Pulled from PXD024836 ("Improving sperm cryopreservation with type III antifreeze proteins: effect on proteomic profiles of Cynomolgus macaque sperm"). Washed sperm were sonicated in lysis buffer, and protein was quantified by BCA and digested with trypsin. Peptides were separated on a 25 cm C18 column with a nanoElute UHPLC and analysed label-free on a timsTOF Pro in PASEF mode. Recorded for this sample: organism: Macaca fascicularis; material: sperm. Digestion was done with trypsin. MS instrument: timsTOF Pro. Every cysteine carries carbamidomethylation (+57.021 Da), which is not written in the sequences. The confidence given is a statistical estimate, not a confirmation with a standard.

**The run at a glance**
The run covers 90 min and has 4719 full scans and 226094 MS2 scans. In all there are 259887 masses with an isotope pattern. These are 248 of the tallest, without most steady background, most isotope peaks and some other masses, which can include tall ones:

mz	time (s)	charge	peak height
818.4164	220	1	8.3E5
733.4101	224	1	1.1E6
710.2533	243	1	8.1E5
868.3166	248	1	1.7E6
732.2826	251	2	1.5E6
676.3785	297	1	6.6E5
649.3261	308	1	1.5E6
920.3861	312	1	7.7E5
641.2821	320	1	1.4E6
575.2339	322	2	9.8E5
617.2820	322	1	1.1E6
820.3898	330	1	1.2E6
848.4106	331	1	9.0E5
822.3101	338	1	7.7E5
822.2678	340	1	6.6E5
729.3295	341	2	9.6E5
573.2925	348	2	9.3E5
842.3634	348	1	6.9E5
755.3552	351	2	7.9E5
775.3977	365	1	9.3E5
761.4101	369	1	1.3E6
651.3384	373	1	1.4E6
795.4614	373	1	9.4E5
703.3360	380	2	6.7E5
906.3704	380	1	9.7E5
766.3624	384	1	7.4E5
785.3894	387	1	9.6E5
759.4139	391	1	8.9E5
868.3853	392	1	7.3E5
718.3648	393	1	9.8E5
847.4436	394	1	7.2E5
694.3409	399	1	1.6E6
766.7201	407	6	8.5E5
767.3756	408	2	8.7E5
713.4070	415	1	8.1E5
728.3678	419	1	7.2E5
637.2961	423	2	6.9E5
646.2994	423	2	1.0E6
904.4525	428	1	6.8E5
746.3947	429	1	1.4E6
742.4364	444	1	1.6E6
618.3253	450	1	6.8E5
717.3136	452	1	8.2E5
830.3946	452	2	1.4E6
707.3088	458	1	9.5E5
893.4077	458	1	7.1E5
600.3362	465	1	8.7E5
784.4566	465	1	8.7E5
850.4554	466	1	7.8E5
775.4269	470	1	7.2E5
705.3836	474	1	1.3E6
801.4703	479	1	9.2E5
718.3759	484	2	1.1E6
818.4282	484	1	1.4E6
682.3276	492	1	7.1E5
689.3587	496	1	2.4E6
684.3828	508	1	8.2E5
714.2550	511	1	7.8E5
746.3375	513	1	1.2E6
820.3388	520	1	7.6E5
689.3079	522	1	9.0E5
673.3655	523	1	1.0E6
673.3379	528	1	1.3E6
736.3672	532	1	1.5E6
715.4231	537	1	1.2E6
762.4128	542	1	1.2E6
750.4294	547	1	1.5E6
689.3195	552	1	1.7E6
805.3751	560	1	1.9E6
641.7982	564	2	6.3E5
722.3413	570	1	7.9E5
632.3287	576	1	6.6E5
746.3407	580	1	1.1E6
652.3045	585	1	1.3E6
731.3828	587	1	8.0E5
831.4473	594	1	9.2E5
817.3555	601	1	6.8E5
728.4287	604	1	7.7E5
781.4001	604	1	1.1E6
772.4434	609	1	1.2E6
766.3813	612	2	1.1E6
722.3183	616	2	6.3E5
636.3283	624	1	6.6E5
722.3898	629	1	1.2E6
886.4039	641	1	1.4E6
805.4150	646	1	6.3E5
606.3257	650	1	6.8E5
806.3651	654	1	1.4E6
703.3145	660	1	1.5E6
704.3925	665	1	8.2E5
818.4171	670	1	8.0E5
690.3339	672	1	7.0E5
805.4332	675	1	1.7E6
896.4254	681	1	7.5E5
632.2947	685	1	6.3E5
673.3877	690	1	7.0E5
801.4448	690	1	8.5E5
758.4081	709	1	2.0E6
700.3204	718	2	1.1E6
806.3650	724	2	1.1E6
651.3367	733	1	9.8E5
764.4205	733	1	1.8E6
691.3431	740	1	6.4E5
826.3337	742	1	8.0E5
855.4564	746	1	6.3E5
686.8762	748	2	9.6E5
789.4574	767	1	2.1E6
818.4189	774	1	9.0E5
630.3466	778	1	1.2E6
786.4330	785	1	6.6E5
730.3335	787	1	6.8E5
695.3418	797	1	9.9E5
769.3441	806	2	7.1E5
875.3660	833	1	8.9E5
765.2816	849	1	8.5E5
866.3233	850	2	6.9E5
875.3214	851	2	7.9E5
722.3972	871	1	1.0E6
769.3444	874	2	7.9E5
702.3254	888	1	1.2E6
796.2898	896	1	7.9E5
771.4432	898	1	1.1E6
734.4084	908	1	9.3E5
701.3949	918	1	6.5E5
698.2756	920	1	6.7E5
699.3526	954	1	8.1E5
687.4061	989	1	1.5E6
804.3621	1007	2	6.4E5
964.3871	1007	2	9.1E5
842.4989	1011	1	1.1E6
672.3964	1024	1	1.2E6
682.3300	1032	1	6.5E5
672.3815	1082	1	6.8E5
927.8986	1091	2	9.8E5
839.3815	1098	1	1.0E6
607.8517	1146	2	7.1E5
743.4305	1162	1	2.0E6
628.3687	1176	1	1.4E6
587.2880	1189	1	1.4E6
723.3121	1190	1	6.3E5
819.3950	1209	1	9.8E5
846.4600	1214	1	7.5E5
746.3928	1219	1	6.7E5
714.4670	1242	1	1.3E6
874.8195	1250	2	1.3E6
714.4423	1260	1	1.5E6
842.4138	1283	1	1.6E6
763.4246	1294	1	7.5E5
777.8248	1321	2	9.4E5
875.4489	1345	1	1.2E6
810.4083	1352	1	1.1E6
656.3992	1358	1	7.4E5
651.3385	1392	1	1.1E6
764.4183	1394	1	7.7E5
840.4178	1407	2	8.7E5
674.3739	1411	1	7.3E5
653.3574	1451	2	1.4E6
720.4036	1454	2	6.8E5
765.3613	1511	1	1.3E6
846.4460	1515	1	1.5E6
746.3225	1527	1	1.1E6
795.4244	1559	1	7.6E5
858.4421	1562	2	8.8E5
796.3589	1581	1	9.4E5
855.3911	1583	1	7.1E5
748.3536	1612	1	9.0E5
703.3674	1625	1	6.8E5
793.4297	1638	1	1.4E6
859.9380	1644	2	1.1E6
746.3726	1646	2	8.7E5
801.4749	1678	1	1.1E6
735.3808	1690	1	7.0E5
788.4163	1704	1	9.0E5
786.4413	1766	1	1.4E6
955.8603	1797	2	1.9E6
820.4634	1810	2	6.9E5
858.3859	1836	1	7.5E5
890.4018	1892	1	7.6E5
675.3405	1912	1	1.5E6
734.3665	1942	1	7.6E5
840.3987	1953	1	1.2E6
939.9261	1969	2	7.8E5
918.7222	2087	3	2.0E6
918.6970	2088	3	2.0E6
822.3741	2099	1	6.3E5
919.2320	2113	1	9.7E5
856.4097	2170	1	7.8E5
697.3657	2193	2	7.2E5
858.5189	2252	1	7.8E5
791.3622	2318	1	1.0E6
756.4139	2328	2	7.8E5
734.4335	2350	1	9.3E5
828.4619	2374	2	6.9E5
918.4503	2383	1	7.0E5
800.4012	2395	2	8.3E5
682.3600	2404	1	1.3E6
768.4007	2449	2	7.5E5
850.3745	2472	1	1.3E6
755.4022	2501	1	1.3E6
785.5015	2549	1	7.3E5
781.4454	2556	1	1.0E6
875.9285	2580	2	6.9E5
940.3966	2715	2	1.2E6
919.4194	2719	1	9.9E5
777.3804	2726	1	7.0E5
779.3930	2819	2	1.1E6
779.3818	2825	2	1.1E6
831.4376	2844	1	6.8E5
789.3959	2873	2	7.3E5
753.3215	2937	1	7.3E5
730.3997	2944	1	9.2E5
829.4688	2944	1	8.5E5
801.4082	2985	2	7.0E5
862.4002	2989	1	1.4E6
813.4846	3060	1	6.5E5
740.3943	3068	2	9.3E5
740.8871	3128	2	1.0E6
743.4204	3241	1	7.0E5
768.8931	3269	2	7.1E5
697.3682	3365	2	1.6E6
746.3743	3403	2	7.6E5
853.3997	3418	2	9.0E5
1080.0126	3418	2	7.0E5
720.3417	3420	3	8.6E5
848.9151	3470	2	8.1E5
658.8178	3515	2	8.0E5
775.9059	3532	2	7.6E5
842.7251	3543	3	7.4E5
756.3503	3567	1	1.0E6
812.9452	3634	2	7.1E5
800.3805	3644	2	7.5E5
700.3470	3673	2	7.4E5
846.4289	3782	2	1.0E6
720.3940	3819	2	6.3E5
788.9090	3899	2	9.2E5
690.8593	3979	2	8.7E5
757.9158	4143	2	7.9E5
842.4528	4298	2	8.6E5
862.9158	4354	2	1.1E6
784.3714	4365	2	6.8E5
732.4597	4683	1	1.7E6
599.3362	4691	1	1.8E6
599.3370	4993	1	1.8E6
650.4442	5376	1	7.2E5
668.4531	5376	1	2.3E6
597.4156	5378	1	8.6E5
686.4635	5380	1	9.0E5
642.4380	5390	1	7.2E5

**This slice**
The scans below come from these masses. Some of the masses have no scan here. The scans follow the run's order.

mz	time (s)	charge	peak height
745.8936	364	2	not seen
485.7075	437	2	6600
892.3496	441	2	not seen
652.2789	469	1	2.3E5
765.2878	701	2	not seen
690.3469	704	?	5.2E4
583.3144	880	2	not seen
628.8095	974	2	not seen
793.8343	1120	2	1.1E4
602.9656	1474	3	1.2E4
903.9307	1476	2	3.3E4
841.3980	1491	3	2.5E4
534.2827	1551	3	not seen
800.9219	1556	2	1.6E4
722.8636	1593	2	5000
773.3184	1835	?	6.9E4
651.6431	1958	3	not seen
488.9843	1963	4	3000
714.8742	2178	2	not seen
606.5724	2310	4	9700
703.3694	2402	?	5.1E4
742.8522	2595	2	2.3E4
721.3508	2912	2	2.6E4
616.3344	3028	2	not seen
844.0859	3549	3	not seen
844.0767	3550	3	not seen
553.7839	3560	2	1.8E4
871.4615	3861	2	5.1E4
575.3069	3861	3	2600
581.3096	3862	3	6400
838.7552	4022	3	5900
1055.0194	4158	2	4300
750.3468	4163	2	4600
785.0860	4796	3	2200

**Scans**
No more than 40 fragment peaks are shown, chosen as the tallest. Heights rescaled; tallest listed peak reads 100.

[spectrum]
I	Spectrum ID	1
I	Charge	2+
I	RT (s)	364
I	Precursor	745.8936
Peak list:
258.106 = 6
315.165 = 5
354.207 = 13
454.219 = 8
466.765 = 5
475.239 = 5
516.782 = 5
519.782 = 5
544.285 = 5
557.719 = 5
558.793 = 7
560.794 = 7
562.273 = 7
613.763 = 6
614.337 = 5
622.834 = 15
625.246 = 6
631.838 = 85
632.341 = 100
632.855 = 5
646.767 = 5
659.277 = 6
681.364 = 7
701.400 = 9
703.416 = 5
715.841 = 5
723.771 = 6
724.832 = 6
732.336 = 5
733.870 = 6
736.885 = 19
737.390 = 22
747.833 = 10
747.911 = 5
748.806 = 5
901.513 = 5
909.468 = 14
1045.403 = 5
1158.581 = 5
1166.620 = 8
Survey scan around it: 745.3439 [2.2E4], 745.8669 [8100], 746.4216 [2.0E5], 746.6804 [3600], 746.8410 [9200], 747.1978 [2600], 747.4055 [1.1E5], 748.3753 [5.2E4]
Shortlist:
- EVPGAKPHISAAEGK: possible
Identified fragments: y13++ iso1 = 632.341, y13++ = 631.838, p-NH3++ = 737.390, p-H2O++ = 736.885, y13-H2O++ = 622.834, y9 = 909.468, y6 = 562.273, internal-AEG = 258.106, y3-H2O = 315.165

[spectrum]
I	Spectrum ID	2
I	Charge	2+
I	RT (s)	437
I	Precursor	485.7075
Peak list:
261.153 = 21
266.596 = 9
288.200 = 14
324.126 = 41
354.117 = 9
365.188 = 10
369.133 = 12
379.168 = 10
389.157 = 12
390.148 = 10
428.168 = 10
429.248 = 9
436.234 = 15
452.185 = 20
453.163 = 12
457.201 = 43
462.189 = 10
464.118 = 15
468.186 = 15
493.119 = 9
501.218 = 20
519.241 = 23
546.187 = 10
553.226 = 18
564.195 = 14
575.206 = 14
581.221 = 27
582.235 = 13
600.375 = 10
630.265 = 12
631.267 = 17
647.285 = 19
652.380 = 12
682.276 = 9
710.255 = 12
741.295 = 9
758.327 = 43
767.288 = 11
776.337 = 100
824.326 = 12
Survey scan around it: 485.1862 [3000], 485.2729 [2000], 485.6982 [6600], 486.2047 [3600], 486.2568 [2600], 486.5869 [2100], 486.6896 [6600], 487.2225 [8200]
Shortlist:
- GHEQEEGGK: confident
Identified fragments: y7 = 776.337, y8++ = 457.201, y7-H2O = 758.327, b3 = 324.126, b5 = 581.221, y5 = 519.241, y3 = 261.153, y5-H2O = 501.218, b4 = 452.185, y6 = 647.285, b5-NH3 = 564.195, y6-NH3 = 630.265, b6 = 710.255, b8 = 824.326, b7 = 767.288, a6 = 682.276

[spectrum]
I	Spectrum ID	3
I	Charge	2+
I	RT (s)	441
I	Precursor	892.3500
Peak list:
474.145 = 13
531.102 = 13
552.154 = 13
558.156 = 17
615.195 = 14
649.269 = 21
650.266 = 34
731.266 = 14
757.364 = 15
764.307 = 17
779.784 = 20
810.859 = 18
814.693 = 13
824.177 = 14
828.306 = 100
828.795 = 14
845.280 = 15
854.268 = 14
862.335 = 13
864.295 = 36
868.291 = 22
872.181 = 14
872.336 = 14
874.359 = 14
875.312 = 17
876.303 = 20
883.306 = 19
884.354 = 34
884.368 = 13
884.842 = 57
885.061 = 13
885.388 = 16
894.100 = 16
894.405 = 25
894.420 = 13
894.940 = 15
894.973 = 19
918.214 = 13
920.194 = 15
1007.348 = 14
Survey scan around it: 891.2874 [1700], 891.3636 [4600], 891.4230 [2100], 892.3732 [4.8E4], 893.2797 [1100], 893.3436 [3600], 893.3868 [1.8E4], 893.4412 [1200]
Shortlist:
- KPPNYCEMDGQCER: likely
Identified fragments: y13++ = 828.306, y5 = 649.269, y12++ = 779.784, y6 = 764.307, y11++ = 731.266, y8-NH3 = 1007.348

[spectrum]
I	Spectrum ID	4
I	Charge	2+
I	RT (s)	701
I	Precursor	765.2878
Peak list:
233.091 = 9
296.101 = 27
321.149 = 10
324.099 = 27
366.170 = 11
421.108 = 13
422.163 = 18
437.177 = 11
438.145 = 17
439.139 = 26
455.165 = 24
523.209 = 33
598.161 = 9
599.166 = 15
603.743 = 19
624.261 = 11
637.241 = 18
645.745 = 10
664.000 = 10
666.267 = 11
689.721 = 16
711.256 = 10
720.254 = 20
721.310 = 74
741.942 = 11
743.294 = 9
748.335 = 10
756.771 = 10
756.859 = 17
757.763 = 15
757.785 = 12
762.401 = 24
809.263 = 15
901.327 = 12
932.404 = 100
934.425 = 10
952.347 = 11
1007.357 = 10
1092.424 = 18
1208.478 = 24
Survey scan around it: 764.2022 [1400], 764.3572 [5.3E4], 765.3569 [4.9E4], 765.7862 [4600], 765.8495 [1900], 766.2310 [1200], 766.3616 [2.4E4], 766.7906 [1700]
Shortlist:
- CYNCPNPTTDCK: confident
Identified fragments: y8 = 932.404, y6 = 721.310, y4 = 523.209, a2 = 296.101, b2 = 324.099, y10++ = 603.743, y9 = 1092.424, y3 = 422.163, b3 = 438.145, b6 = 809.263, b3-NH3 = 421.108, y5 = 624.261, p-NH3++ = 756.771, b8 = 1007.357, b4 = 598.161

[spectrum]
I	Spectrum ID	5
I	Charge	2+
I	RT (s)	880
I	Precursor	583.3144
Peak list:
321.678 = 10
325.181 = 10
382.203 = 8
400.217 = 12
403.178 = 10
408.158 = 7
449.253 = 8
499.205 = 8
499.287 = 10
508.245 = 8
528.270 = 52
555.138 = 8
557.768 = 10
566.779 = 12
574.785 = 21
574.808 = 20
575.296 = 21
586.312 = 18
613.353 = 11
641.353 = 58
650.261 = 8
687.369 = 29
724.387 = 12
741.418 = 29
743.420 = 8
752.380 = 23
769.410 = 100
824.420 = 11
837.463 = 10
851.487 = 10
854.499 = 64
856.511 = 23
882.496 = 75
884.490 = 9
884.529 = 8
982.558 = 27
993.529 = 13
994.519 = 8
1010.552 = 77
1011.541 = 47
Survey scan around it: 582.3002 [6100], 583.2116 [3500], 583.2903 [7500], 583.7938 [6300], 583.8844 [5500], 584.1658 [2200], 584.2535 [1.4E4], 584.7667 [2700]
Shortlist:
- RLEELQLQH: confident
Identified fragments: b6 = 769.410, b8 = 1010.552, b7 = 882.496, a7 = 854.499, b5 = 641.353, b4 = 528.270, a6 = 741.418, a8 = 982.558, b6-NH3 = 752.380, b8-NH3 = 993.529, y4-NH3 = 508.245, b3-NH3 = 382.203

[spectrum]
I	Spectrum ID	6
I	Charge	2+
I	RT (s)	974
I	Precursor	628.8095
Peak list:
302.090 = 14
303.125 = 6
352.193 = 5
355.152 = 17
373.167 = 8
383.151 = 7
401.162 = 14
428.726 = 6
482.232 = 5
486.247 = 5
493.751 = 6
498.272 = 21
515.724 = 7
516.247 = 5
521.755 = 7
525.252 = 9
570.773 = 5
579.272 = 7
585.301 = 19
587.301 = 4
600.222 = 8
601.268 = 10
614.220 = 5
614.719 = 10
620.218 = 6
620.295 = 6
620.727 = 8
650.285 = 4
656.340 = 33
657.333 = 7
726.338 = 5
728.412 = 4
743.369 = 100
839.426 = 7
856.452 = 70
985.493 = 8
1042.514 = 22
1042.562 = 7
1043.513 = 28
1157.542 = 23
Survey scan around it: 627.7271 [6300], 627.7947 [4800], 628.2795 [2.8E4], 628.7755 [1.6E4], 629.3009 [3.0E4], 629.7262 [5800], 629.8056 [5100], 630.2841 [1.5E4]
Shortlist:
- VDGEISASHVSR: confident
Identified fragments: y7 = 743.369, y8 = 856.452, y6 = 656.340, y10 iso1 = 1043.513, y11 = 1157.542, y10 = 1042.514, y4 = 498.272, y5 = 585.301, b4 = 401.162, a4 = 373.167, y9 = 985.493, y10++ = 521.755, y8-NH3 = 839.426, b4-H2O = 383.151, y11++ = 579.272, y8++ = 428.726, p-NH3++ = 620.295, y7-NH3 = 726.338

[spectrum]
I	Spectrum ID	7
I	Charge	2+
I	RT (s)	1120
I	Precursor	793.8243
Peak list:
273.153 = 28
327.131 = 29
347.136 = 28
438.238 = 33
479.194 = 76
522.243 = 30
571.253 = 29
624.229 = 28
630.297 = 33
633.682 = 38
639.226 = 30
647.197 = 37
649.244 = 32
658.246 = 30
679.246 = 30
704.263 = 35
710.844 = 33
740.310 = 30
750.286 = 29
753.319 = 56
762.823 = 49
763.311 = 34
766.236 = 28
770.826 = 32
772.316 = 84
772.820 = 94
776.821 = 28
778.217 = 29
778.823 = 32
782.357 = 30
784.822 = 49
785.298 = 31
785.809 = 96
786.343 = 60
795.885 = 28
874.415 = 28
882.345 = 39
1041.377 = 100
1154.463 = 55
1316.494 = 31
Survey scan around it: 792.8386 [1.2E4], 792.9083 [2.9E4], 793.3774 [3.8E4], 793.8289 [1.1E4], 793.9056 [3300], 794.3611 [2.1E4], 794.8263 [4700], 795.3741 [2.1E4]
Shortlist:
- TK[Carbamyl]CICELCSCGR: unlikely
Identified fragments: y8 = 1041.377, y4 = 479.194, y9 = 1154.463, p-H2O++ = 784.822, y5 = 639.226, b2 = 273.153

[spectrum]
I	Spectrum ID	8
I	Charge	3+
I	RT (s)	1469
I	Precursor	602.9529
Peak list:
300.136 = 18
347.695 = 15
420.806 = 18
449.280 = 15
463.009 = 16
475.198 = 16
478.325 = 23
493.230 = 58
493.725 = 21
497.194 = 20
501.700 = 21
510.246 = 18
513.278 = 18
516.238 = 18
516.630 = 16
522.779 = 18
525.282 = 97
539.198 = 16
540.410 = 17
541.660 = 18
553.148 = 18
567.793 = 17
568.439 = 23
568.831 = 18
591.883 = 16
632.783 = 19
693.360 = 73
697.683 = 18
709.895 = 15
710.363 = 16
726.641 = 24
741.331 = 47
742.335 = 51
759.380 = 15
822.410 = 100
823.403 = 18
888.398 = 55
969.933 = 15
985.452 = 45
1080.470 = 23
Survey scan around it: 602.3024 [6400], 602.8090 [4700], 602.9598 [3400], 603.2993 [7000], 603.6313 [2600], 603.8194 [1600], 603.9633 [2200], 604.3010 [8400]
Shortlist:
- KPAPMPAEPFDNTTYK: probable
Identified fragments: b8 = 822.410, b5 = 525.282, y8++ = 493.230, y7 = 888.398, y6 = 741.331, y8 = 985.452, y11-H2O++ = 632.783, internal-APM = 300.136

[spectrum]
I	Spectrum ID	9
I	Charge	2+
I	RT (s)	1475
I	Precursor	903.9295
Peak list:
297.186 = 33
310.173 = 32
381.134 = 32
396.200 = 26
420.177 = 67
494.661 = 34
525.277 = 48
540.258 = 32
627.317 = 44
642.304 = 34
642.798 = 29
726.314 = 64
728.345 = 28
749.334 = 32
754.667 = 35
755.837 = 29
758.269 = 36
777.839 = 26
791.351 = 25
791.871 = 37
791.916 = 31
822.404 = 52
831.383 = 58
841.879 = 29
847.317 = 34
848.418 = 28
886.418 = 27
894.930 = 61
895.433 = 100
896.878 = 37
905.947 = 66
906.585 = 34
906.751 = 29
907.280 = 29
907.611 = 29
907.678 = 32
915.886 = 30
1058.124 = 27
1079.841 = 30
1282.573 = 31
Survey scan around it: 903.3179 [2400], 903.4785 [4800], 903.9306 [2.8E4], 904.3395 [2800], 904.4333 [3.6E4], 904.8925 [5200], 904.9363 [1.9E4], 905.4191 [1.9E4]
Shortlist:
- KPAPMPAEPFDNTTYK: probable
Identified fragments: p-H2O++ iso1 = 895.433, p-H2O++ = 894.930, b8 = 822.404, b5 = 525.277, b3 = 297.186, y2 = 310.173, b14++ = 749.334, y11 = 1282.573, y13++ = 755.837, y14++ = 791.351

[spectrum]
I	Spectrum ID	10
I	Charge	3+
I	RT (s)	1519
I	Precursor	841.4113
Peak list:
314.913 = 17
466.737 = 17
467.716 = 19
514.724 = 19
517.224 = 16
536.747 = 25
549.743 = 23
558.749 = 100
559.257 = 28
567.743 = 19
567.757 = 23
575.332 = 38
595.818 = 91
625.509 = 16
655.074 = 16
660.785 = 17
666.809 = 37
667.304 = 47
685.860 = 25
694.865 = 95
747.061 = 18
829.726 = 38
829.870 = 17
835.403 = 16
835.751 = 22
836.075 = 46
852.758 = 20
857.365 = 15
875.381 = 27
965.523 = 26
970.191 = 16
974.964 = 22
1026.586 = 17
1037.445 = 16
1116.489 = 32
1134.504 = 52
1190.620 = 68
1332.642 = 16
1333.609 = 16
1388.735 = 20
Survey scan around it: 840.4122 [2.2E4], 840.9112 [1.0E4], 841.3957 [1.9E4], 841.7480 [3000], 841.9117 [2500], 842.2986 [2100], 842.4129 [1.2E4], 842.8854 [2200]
Shortlist:
- SHPHTESVGTTPTPQYQVIESVK: possible
Identified fragments: b11-H2O++ = 558.749, y12++ = 694.865, y10++ = 595.818, y10 = 1190.620, b11 = 1134.504, y5 = 575.332, b13++ = 666.809, b11-H2O = 1116.489, b8 = 875.381, y8 = 965.523, y12-H2O++ = 685.860, b11++ = 567.757, p-NH3+++ = 835.751, y12 = 1388.735, p-H2O+++ = 835.403, b10++ = 517.224, b8-H2O = 857.365

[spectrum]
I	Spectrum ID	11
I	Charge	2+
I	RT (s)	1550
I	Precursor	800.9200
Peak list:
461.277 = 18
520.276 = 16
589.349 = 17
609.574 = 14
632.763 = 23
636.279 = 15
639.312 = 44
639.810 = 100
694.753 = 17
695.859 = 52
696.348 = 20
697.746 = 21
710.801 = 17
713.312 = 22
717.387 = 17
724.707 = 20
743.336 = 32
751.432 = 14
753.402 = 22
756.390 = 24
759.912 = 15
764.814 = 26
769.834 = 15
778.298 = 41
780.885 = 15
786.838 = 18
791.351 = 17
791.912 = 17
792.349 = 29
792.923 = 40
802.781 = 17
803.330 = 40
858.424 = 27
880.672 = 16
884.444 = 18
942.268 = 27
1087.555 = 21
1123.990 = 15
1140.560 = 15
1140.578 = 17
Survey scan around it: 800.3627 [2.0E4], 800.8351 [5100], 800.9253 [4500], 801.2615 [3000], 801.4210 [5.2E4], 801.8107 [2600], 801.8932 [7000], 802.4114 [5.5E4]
Shortlist:
- PLLHQQQGQGPLER: confident
Identified fragments: y12++ = 695.859, y11++ = 639.312, y7 = 756.390, b10 = 1087.555, y8 = 884.444, b4 = 461.277, b6 = 717.387, y10 = 1140.578, p-H2O++ = 791.912, b5 = 589.349

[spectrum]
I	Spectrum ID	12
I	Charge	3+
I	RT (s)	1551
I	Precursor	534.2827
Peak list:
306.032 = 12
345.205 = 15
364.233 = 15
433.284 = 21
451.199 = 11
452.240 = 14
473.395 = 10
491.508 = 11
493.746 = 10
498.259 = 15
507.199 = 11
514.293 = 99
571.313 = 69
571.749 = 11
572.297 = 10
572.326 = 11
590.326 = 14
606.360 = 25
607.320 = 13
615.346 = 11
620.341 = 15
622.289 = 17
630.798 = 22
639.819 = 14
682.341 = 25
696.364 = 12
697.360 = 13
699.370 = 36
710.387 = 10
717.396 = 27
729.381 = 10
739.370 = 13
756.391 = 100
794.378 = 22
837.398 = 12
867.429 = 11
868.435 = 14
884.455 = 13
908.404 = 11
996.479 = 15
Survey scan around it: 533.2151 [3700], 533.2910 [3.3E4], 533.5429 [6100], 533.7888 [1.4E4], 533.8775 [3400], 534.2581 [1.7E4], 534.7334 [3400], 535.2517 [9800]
The same neutral mass as scan 11, at another charge and at about the same time. The peaks in common include that scan's b6, y7 and y8.
Shortlist:
- PLLHQQQGQGPLER: probable
Identified fragments: y7 = 756.391, y4 = 514.293, y5 = 571.313, y6 = 699.370, b6 = 717.396, y6-NH3 = 682.341, y11-NH3++ = 630.798, internal-LLH = 364.233, y8 = 884.455, y7-NH3 = 739.370, y8-NH3 = 867.429

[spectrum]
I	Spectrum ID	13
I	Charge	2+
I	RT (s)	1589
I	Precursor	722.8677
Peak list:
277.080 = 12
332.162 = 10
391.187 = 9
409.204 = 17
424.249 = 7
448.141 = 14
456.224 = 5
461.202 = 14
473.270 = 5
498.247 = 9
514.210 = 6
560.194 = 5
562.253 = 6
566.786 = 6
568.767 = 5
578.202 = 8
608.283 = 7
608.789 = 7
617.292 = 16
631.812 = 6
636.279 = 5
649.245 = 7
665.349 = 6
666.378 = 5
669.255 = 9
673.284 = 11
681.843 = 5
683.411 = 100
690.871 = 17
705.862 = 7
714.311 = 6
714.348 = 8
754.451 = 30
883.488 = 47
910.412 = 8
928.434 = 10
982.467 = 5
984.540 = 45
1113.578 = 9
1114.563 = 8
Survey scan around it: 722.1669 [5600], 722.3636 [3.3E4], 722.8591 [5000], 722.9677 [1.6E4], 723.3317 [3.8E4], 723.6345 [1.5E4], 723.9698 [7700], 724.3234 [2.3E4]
Shortlist:
- ALM[Oxidation]ETEAPLQVAR: probable
Identified fragments: y6 = 683.411, y8 = 883.488, y9 = 984.540, y7 = 754.451, p-CH4SO++ = 690.871, b4 = 461.202, b6-H2O = 673.284, b3 = 332.162, y10 = 1113.578, b5 = 562.253

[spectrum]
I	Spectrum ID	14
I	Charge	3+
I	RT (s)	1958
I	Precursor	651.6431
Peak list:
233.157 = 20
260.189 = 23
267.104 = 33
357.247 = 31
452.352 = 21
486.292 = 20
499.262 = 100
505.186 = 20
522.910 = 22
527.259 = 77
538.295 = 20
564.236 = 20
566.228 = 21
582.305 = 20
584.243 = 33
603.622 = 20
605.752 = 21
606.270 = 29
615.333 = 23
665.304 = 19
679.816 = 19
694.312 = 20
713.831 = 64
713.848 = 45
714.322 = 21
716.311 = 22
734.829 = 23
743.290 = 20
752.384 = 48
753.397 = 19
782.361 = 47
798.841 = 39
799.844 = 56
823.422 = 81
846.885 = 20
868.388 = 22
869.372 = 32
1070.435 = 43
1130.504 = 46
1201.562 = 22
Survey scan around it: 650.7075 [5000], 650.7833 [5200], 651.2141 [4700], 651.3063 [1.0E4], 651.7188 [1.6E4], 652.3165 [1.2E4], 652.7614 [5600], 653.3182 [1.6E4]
Shortlist:
- FLEHPEDYVAHEEPLK: confident
Identified fragments: a4 = 499.262, y7 = 823.422, b4 = 527.259, y6 = 752.384, y13++ = 782.361, b9 = 1130.504, y12++ = 713.848, b13++ = 798.841, internal-EH = 267.104, y3 = 357.247, y5 = 615.333, b7 = 868.388, b10 = 1201.562, internal-PEDY = 505.186, y4 = 486.292, y14++ = 846.885, y11++ = 665.304

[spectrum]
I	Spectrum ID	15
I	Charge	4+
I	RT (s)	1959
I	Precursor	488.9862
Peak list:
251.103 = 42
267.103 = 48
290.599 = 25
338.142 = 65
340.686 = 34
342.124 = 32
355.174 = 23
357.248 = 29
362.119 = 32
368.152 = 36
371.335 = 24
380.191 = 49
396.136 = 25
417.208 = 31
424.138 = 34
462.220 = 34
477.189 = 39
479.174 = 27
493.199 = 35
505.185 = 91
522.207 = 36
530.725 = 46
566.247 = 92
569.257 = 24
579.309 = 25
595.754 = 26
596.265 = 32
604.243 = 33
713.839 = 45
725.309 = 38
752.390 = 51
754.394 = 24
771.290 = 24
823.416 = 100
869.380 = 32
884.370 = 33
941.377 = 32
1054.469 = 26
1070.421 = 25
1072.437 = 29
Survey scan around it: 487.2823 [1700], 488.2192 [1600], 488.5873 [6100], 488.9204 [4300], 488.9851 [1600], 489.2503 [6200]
Same neutral mass as scan 14, in a different charge state and at about the same time. Shared peaks include scan 14's y3, y6, y7 and y12++.
Shortlist:
- FLEHPEDYVAHEEPLK: probable
Identified fragments: y7 = 823.416, y6 = 752.390, y12++ = 713.839, y3 = 357.248

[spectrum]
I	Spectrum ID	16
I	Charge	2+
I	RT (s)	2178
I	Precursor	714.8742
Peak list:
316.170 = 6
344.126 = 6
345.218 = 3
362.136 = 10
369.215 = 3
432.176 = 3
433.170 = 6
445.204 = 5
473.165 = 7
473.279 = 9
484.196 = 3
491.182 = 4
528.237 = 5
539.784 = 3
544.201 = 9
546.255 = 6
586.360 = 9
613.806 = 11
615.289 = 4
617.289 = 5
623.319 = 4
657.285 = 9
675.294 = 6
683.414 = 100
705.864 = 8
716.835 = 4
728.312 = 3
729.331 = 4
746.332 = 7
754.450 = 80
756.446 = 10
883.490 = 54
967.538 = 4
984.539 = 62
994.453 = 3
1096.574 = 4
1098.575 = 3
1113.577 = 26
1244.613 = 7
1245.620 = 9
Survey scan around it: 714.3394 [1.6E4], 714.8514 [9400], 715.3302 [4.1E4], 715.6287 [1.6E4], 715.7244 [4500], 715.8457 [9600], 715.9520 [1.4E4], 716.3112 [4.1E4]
Compared with scan 13, this peptide measures about 15.99 Da lighter. Shared peaks include that scan's y6, y7, y8, y9 and y10. Moved by the same mass: that scan's b3 to 316.170, b4 to 445.204, b5 to 546.255.
Shortlist:
- ALMETEAPLQVAR: confident
Identified fragments: y6 = 683.414, y7 = 754.450, y9 = 984.539, y8 = 883.490, y10 = 1113.577, y11-H2O++ = 613.806, internal-MET = 362.136, y4 = 473.279, b6-H2O = 657.285, y5 = 586.360, y11 iso1 = 1245.620, p-H2O++ = 705.864, b7 = 746.332, y11 = 1244.613, b6 = 675.294, b5 = 546.255, internal-MET-H2O = 344.126, b3 = 316.170, b4 = 445.204, y3 = 345.218, y7-NH3++ = 369.215

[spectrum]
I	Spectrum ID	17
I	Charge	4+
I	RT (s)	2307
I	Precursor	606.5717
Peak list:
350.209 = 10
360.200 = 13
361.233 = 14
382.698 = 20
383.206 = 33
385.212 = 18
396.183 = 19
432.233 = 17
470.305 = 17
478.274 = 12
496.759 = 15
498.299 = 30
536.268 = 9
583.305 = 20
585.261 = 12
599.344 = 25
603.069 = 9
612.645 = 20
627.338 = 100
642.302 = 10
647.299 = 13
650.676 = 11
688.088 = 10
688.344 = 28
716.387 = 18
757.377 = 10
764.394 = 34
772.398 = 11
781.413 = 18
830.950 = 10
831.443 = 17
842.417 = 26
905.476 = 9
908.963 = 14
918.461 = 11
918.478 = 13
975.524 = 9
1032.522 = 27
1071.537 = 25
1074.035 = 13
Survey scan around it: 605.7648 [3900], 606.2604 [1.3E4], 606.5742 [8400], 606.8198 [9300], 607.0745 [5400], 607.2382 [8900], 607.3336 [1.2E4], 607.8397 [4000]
Shortlist:
- REVLEHVEPLRPYESLDTLK: probable
Identified fragments: b5 = 627.338, b6 = 764.394, b4 = 498.299, b17+++ = 688.344, a5 = 599.344, b9-H2O = 1071.537, b6++ = 382.698, b14+++ = 583.305, y12++ = 716.387, b3 = 385.212, b7++ = 432.233, a4 = 470.305, b8++ = 496.759, y3 = 361.233, b15-H2O++ = 908.963, b18-NH3++ = 1074.035, y13-NH3++ = 772.398, b9-H2O++ = 536.268

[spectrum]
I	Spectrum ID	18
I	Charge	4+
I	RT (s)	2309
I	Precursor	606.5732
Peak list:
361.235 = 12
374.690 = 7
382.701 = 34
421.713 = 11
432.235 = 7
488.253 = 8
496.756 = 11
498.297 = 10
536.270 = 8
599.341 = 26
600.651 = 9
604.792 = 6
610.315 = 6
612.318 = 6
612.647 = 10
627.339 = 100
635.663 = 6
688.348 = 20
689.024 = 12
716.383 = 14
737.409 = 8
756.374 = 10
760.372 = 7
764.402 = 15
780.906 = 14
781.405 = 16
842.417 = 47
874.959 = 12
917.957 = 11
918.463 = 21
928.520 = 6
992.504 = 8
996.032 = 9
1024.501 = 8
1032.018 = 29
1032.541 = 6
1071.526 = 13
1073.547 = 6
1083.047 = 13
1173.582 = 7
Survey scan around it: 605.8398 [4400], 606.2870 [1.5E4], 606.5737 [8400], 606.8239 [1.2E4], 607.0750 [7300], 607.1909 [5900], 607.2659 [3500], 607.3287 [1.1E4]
Same precursor as scan 17 and at about the same time. The peaks in common include scan 17's b4, b5, b6, b6++, b7++, b8++, b17+++ and y12++.
Shortlist:
- REVLEHVEPLRPYESLDTLK: probable
Identified fragments: b5 = 627.339, b6++ = 382.701, b17++ = 1032.018, a5 = 599.341, b15++ iso1 = 918.463, b17+++ = 688.348, y13++ iso1 = 781.405, b6 = 764.402, y13++ = 780.906, y12++ = 716.383, b8++ = 496.756, b15++ = 917.957, b4 = 498.297, b15+++ iso1 = 612.647, b8 = 992.504, b9-H2O++ = 536.270, b7++ = 432.235, b15+++ = 612.318, b5-NH3 = 610.315

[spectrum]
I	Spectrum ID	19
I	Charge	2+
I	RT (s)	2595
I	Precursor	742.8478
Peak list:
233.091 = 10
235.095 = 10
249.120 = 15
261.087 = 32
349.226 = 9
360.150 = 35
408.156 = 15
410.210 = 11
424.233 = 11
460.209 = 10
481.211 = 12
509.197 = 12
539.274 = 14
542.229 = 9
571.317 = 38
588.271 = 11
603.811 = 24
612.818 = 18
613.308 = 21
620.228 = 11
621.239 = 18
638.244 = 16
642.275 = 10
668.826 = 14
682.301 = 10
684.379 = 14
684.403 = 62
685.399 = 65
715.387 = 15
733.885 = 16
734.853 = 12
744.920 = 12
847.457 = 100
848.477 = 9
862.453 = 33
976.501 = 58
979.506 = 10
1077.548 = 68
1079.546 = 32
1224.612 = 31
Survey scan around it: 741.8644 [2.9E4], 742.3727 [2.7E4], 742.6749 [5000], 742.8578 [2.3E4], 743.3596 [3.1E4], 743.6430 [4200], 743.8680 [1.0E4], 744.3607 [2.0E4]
Shortlist:
- MEFTEYISSHIK: confident
Identified fragments: y7 = 847.457, y9 = 1077.548, y6 = 684.403, y8 = 976.501, y5 = 571.317, b2 = 261.087, y10 = 1224.612, y10-H2O++ = 603.811, y10++ = 612.818, b5 = 638.244, b3 = 408.156, internal-FT = 249.120, y9++ = 539.274, y11-NH3++ = 668.826, b4 = 509.197, b5-H2O = 620.228, y7++ = 424.233, a2 = 233.091

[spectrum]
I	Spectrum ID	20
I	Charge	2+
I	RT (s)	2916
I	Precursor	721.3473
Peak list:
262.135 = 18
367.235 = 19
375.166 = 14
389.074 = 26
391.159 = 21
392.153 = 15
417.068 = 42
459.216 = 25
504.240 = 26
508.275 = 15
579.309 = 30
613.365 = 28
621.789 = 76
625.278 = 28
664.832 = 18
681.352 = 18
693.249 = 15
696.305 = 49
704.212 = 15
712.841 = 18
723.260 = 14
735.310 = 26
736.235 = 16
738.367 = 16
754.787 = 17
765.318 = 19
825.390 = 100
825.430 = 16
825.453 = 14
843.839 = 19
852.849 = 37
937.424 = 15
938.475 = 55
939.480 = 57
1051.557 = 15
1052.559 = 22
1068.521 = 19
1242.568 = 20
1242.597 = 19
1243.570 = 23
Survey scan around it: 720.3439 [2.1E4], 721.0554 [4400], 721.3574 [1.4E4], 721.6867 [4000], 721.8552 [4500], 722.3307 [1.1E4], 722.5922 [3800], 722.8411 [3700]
Shortlist:
- FNELISLGEYEK: probable
Identified fragments: y7 = 825.390, y8 iso1 = 939.480, y8 = 938.475, y5 = 625.278, b4 = 504.240, b3 = 391.159, p-NH3++ = 712.841, y6 = 738.367, y9 = 1051.557

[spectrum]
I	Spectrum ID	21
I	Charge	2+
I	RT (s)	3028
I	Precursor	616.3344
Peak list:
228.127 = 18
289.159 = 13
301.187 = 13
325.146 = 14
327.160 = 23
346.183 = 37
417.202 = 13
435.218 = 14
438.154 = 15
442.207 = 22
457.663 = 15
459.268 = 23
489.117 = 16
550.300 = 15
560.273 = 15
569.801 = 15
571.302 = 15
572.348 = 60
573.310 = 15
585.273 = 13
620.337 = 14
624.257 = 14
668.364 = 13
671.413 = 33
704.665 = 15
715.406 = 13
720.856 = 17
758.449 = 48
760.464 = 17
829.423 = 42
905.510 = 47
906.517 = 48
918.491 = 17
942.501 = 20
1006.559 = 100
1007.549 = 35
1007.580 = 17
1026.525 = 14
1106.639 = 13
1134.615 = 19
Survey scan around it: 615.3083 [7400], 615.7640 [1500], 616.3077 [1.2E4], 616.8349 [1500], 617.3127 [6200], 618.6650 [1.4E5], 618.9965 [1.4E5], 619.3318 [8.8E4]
Shortlist:
- PQTFSVLIGNR: confident
Identified fragments: y9 = 1006.559, y5 = 572.348, y8 iso1 = 906.517, y7 = 758.449, y8 = 905.510, y3 = 346.183, y6 = 671.413, b3 = 327.160, y4 = 459.268, y10 = 1134.615, internal-TFSV = 435.218, y2 = 289.159

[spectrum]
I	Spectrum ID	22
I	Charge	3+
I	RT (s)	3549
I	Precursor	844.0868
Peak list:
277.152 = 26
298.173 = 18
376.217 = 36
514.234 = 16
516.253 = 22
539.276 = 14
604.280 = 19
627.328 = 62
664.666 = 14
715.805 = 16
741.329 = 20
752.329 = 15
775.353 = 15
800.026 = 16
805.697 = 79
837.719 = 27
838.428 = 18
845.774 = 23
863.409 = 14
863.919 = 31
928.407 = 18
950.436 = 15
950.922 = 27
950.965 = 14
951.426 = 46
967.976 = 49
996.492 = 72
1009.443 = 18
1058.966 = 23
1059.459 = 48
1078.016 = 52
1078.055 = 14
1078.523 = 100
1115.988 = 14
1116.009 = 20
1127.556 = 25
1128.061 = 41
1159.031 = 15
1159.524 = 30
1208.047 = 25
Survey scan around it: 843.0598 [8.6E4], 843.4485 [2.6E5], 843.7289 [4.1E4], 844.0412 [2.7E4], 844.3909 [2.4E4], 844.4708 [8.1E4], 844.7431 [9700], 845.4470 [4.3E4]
Shortlist:
- LYVYGPLPQTFDKEWVAM[Oxidation]QTK: probable
Identified fragments: b18++ iso1 = 1078.523, y17++ = 996.492, b18++ = 1078.016, y16++ = 967.976, y19++ iso1 = 1128.061, b3 = 376.217, b2 = 277.152, y19++ = 1127.556, b4 = 539.276
Further peaks fit a co-eluting peptide: IPSITDPNFINNCLDAHNEWR [z=3] - b3 = 298.173, y4 = 604.280, b6 = 627.328, y5 = 741.329

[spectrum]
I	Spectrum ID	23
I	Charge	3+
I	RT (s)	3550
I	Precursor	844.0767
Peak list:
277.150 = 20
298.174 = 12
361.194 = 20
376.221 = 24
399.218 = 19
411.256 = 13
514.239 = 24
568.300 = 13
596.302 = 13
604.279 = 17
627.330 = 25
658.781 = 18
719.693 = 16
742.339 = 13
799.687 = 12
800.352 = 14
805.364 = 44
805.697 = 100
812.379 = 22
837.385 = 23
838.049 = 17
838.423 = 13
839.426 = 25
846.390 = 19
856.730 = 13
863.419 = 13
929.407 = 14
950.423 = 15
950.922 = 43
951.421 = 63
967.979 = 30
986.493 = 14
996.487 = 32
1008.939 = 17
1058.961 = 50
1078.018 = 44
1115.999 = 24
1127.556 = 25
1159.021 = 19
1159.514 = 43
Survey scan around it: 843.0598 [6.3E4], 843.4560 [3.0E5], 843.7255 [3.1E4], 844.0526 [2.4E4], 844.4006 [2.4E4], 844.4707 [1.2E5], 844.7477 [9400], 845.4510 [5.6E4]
The same precursor as scan 22 and at about the same time. Recurring here: that scan's b2, b3, b18++, y16++, y17++ and y19++.
Shortlist:
- LYVYGPLPQTFDKEWVAM[Oxidation]QTK: probable
Identified fragments: b18++ = 1078.018, y17++ = 996.487, y16++ = 967.979, y19++ = 1127.556, b3 = 376.221, b2 = 277.150, b5 = 596.302, p-NH3+++ = 838.423
Further peaks fit a co-eluting peptide: IPSITDPNFINNCLDAHNEWR [z=3] - b3 = 298.174, y2 = 361.194, b4 = 411.256, y4 = 604.279, b6 = 627.330

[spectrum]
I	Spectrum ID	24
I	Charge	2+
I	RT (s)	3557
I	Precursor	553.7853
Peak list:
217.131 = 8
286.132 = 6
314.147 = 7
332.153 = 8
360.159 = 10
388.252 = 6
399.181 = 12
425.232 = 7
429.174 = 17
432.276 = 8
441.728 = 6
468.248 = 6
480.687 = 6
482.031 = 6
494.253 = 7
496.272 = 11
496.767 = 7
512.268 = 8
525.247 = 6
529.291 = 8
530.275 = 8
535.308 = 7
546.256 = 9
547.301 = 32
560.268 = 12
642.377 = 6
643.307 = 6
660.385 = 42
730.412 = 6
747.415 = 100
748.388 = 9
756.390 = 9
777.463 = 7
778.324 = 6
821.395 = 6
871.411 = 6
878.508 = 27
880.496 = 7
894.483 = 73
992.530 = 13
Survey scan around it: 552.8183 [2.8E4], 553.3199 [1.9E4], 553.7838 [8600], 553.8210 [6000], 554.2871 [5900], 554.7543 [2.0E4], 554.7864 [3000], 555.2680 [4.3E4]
Shortlist:
- DPFSLDTLAK: confident
Identified fragments: y7 = 747.415, y8 = 894.483, y6 = 660.385, y5 = 547.301, b4-H2O = 429.174, b5 = 560.268, y9++ = 496.272, y5-NH3 = 530.275, a3 = 332.153, y4 = 432.276, y5-H2O = 529.291, b8-H2O = 871.411, y6-H2O = 642.377

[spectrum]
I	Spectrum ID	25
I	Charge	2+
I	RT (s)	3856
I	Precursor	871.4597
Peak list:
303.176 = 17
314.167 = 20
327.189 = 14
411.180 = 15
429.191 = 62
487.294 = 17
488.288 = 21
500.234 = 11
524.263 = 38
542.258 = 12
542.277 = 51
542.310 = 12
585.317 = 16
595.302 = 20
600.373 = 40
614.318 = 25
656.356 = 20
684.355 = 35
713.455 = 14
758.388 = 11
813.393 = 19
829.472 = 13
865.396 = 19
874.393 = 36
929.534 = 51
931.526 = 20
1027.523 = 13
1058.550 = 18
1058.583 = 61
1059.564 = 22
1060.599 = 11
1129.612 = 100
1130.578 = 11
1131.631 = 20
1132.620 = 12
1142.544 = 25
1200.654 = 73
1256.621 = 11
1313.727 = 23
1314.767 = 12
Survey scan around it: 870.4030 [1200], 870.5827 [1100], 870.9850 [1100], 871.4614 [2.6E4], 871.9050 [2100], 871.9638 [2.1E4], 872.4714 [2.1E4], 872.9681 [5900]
Shortlist:
- EVEALAAETDLLLAQR: confident
Identified fragments: y10 = 1129.612, y11 = 1200.654, b4 = 429.191, y9 = 1058.583, b5 = 542.277, y8 = 929.534, y5 = 600.373, b5-H2O = 524.263, b7 = 684.355, b11 = 1142.544, y12 = 1313.727, b6-H2O = 595.302, internal-EAL = 314.167, a7 = 656.356, b8 = 813.393, y4 = 487.294, y2 = 303.176, b4-H2O = 411.180, y6 = 713.455

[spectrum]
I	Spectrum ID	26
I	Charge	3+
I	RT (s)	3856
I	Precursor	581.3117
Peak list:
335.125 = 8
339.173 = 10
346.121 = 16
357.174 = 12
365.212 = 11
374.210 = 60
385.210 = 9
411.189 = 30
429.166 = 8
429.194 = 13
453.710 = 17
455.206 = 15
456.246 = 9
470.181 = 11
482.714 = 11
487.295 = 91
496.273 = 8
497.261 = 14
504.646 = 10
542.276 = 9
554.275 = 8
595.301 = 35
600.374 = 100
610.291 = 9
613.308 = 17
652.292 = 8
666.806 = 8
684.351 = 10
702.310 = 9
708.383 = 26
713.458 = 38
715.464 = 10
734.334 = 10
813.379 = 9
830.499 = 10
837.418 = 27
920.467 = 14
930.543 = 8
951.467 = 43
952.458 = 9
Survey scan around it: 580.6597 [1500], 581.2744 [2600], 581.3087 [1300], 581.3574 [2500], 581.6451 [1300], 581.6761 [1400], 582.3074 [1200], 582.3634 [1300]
The same neutral mass as scan 25, in a different charge state and at about the same time. Shared peaks include that scan's b4, b5, b7, b8, y4, y5 and y6.
Shortlist:
- EVEALAAETDLLLAQR: confident
Identified fragments: y5 = 600.374, y4 = 487.295, y3 = 374.210, y6 = 713.458, b6-H2O = 595.301, b4-H2O = 411.189, b6 = 613.308, internal-ETD = 346.121, b4 = 429.194, b7 = 684.351, b8 = 813.379, b5 = 542.276

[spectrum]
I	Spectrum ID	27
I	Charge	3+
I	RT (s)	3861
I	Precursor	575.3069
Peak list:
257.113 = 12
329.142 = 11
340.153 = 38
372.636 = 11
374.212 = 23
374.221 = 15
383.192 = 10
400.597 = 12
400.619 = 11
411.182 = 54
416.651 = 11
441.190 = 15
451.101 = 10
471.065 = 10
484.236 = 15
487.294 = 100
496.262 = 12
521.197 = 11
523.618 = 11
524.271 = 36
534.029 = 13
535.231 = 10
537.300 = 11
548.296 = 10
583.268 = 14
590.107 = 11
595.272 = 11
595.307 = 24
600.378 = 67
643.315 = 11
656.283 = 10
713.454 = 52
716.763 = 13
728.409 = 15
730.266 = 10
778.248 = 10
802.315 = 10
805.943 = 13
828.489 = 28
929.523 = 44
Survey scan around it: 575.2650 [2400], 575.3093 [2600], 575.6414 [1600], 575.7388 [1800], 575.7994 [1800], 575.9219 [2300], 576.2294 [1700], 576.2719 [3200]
Relative to scan 25, the neutral mass is about 18.01 Da lighter. The peaks in common include scan 25's y4, y5, y6 and y8. Shifted by that mass: scan 25's b4 to 411.182, b5 to 524.271.
Shortlist:
- [Glu->pyro-Glu]-EVEALAAETDLLLAQR: likely
Identified fragments: y4 = 487.294, y5 = 600.378, b4 = 411.182, y6 = 713.454, y8 = 929.523, b3 = 340.153, b5 = 524.271, y7 = 828.489, b6 = 595.307, y3 = 374.212, a4 = 383.192

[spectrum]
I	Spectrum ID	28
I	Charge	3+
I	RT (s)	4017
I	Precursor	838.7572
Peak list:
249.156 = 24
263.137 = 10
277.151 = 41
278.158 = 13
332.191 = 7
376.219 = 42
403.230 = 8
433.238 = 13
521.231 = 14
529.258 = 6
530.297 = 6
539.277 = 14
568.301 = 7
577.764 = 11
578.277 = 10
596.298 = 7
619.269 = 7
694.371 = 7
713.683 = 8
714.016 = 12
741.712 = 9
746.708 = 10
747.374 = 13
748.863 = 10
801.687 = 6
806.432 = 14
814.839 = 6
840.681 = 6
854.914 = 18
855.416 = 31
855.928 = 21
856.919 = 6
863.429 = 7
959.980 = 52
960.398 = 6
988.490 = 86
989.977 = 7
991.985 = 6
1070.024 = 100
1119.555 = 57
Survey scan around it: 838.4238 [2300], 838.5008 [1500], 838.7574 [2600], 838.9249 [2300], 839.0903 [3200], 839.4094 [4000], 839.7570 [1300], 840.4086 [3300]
Relative to scan 23, the neutral mass is about 15.96 Da lighter. Shared peaks include scan 23's b2, b3 and b5. Shifted by that mass, divided by the ion's charge: scan 23's b18++ to 1070.024, y16++ to 959.980, y17++ to 988.490, y19++ to 1119.555.
Shortlist:
- LYVYGPLPQTFDKEWVAMQTK: probable
Identified fragments: b18++ = 1070.024, y17++ = 988.490, y19++ = 1119.555, y16++ = 959.980, b3 = 376.219, b2 = 277.151, y14++ iso1 = 855.416, a2 = 249.156, y14++ = 854.914, b4 = 539.277, b7 = 806.432, y18+++ iso1 = 714.016, internal-YV = 263.137, y19+++ = 746.708, y18+++ = 713.683, y7 = 863.429, b5 = 596.298

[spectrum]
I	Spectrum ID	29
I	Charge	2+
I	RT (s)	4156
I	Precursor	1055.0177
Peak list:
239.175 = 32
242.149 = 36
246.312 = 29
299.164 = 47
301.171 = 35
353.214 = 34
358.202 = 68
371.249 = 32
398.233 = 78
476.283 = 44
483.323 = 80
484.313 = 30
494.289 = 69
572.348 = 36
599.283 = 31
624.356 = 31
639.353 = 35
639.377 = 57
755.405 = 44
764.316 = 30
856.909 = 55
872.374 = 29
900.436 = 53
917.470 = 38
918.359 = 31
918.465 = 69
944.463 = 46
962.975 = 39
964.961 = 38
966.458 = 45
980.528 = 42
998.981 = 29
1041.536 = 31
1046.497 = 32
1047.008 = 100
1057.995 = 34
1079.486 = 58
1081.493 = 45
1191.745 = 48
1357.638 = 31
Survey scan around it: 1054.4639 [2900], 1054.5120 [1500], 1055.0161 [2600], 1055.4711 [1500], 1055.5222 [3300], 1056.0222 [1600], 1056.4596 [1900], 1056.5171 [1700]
Shortlist:
- IANVLQDYLDDYNLTNPK: probable
Identified fragments: b4 = 398.233, b5-NH3 = 494.289, y3 = 358.202, y9 = 1079.486, b6 = 639.377, b8-NH3 = 900.436, b3 = 299.164, y16++ = 962.975, b8 = 917.470, y5 = 572.348, p-NH3++ = 1046.497

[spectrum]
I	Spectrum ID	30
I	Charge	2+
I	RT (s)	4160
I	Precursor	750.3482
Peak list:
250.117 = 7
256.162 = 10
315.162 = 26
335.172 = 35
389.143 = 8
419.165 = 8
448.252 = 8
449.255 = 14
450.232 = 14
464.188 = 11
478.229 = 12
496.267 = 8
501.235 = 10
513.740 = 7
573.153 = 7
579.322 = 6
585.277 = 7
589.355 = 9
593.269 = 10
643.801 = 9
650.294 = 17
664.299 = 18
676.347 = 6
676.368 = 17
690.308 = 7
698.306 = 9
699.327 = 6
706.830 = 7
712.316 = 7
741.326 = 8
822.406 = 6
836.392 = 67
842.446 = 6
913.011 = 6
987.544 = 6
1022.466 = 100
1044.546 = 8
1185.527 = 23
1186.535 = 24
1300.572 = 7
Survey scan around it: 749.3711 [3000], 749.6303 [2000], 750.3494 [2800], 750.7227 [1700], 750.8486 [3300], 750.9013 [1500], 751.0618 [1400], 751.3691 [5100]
Shortlist:
- SLNYWCDLLGMK: confident
Identified fragments: y8 = 1022.466, y7 = 836.392, y3 = 335.172, b3 = 315.162, y9 iso1 = 1186.535, y9 = 1185.527, b5 = 664.299, y10++ = 650.294, y6 = 676.368, a4 = 450.232, b4 = 478.229, internal-NYW = 464.188, y9++ = 593.269, y11-NH3++ = 698.306, internal-CDL = 389.143, y4 = 448.252, y11++ = 706.830

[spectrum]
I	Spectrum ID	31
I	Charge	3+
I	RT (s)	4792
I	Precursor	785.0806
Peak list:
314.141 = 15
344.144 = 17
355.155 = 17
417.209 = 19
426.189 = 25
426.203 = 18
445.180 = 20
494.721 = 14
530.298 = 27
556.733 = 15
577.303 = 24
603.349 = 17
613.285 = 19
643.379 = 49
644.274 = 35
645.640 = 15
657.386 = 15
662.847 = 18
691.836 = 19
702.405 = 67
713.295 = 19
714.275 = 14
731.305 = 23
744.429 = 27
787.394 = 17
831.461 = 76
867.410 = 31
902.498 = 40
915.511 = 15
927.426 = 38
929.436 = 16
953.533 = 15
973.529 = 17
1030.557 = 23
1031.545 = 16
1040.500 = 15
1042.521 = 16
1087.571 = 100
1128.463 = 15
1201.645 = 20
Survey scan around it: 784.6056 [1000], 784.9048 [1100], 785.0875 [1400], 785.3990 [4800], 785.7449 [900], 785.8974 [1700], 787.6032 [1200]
Shortlist:
- NAQMAQSPVLLLGGAASTLLQNR: confident
Identified fragments: y11 = 1087.571, y7 = 831.461, y5 = 643.379, y8 = 902.498, b9 = 927.426, b6 = 644.274, y6 = 744.429, y4 = 530.298, y10 = 1030.557, b7 = 731.305, b4 = 445.180, b7-H2O = 713.295, y3 = 417.209, y9 = 973.529, b10 = 1040.500, b3 = 314.141, b7-NH3 = 714.275

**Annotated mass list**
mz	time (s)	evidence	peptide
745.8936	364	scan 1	EVPGAKPHISAAEGK (uncertain)
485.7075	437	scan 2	GHEQEEGGK
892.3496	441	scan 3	KPPNYCEMDGQCER (uncertain)
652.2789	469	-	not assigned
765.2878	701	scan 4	CYNCPNPTTDCK
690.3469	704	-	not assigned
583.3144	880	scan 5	RLEELQLQH
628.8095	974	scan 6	VDGEISASHVSR
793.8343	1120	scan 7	TK[Carbamyl]CICELCSCGR (only a guess)
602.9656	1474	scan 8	KPAPMPAEPFDNTTYK
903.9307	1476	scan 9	KPAPMPAEPFDNTTYK
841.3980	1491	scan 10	SHPHTESVGTTPTPQYQVIESVK (uncertain)
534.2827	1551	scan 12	PLLHQQQGQGPLER
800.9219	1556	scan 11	PLLHQQQGQGPLER
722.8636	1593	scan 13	ALM[Oxidation]ETEAPLQVAR
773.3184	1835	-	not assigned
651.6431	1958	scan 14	FLEHPEDYVAHEEPLK
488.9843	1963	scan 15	FLEHPEDYVAHEEPLK
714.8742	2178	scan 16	ALMETEAPLQVAR
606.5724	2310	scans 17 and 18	REVLEHVEPLRPYESLDTLK
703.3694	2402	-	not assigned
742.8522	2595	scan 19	MEFTEYISSHIK
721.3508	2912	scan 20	FNELISLGEYEK
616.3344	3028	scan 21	PQTFSVLIGNR
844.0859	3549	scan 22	LYVYGPLPQTFDKEWVAM[Oxidation]QTK
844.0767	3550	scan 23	LYVYGPLPQTFDKEWVAM[Oxidation]QTK
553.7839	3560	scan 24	DPFSLDTLAK
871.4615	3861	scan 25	EVEALAAETDLLLAQR
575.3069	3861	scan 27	[Glu->pyro-Glu]-EVEALAAETDLLLAQR (uncertain)
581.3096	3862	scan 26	EVEALAAETDLLLAQR
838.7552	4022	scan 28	LYVYGPLPQTFDKEWVAMQTK
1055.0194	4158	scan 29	IANVLQDYLDDYNLTNPK
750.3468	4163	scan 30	SLNYWCDLLGMK
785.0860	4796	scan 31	NAQMAQSPVLLLGGAASTLLQNR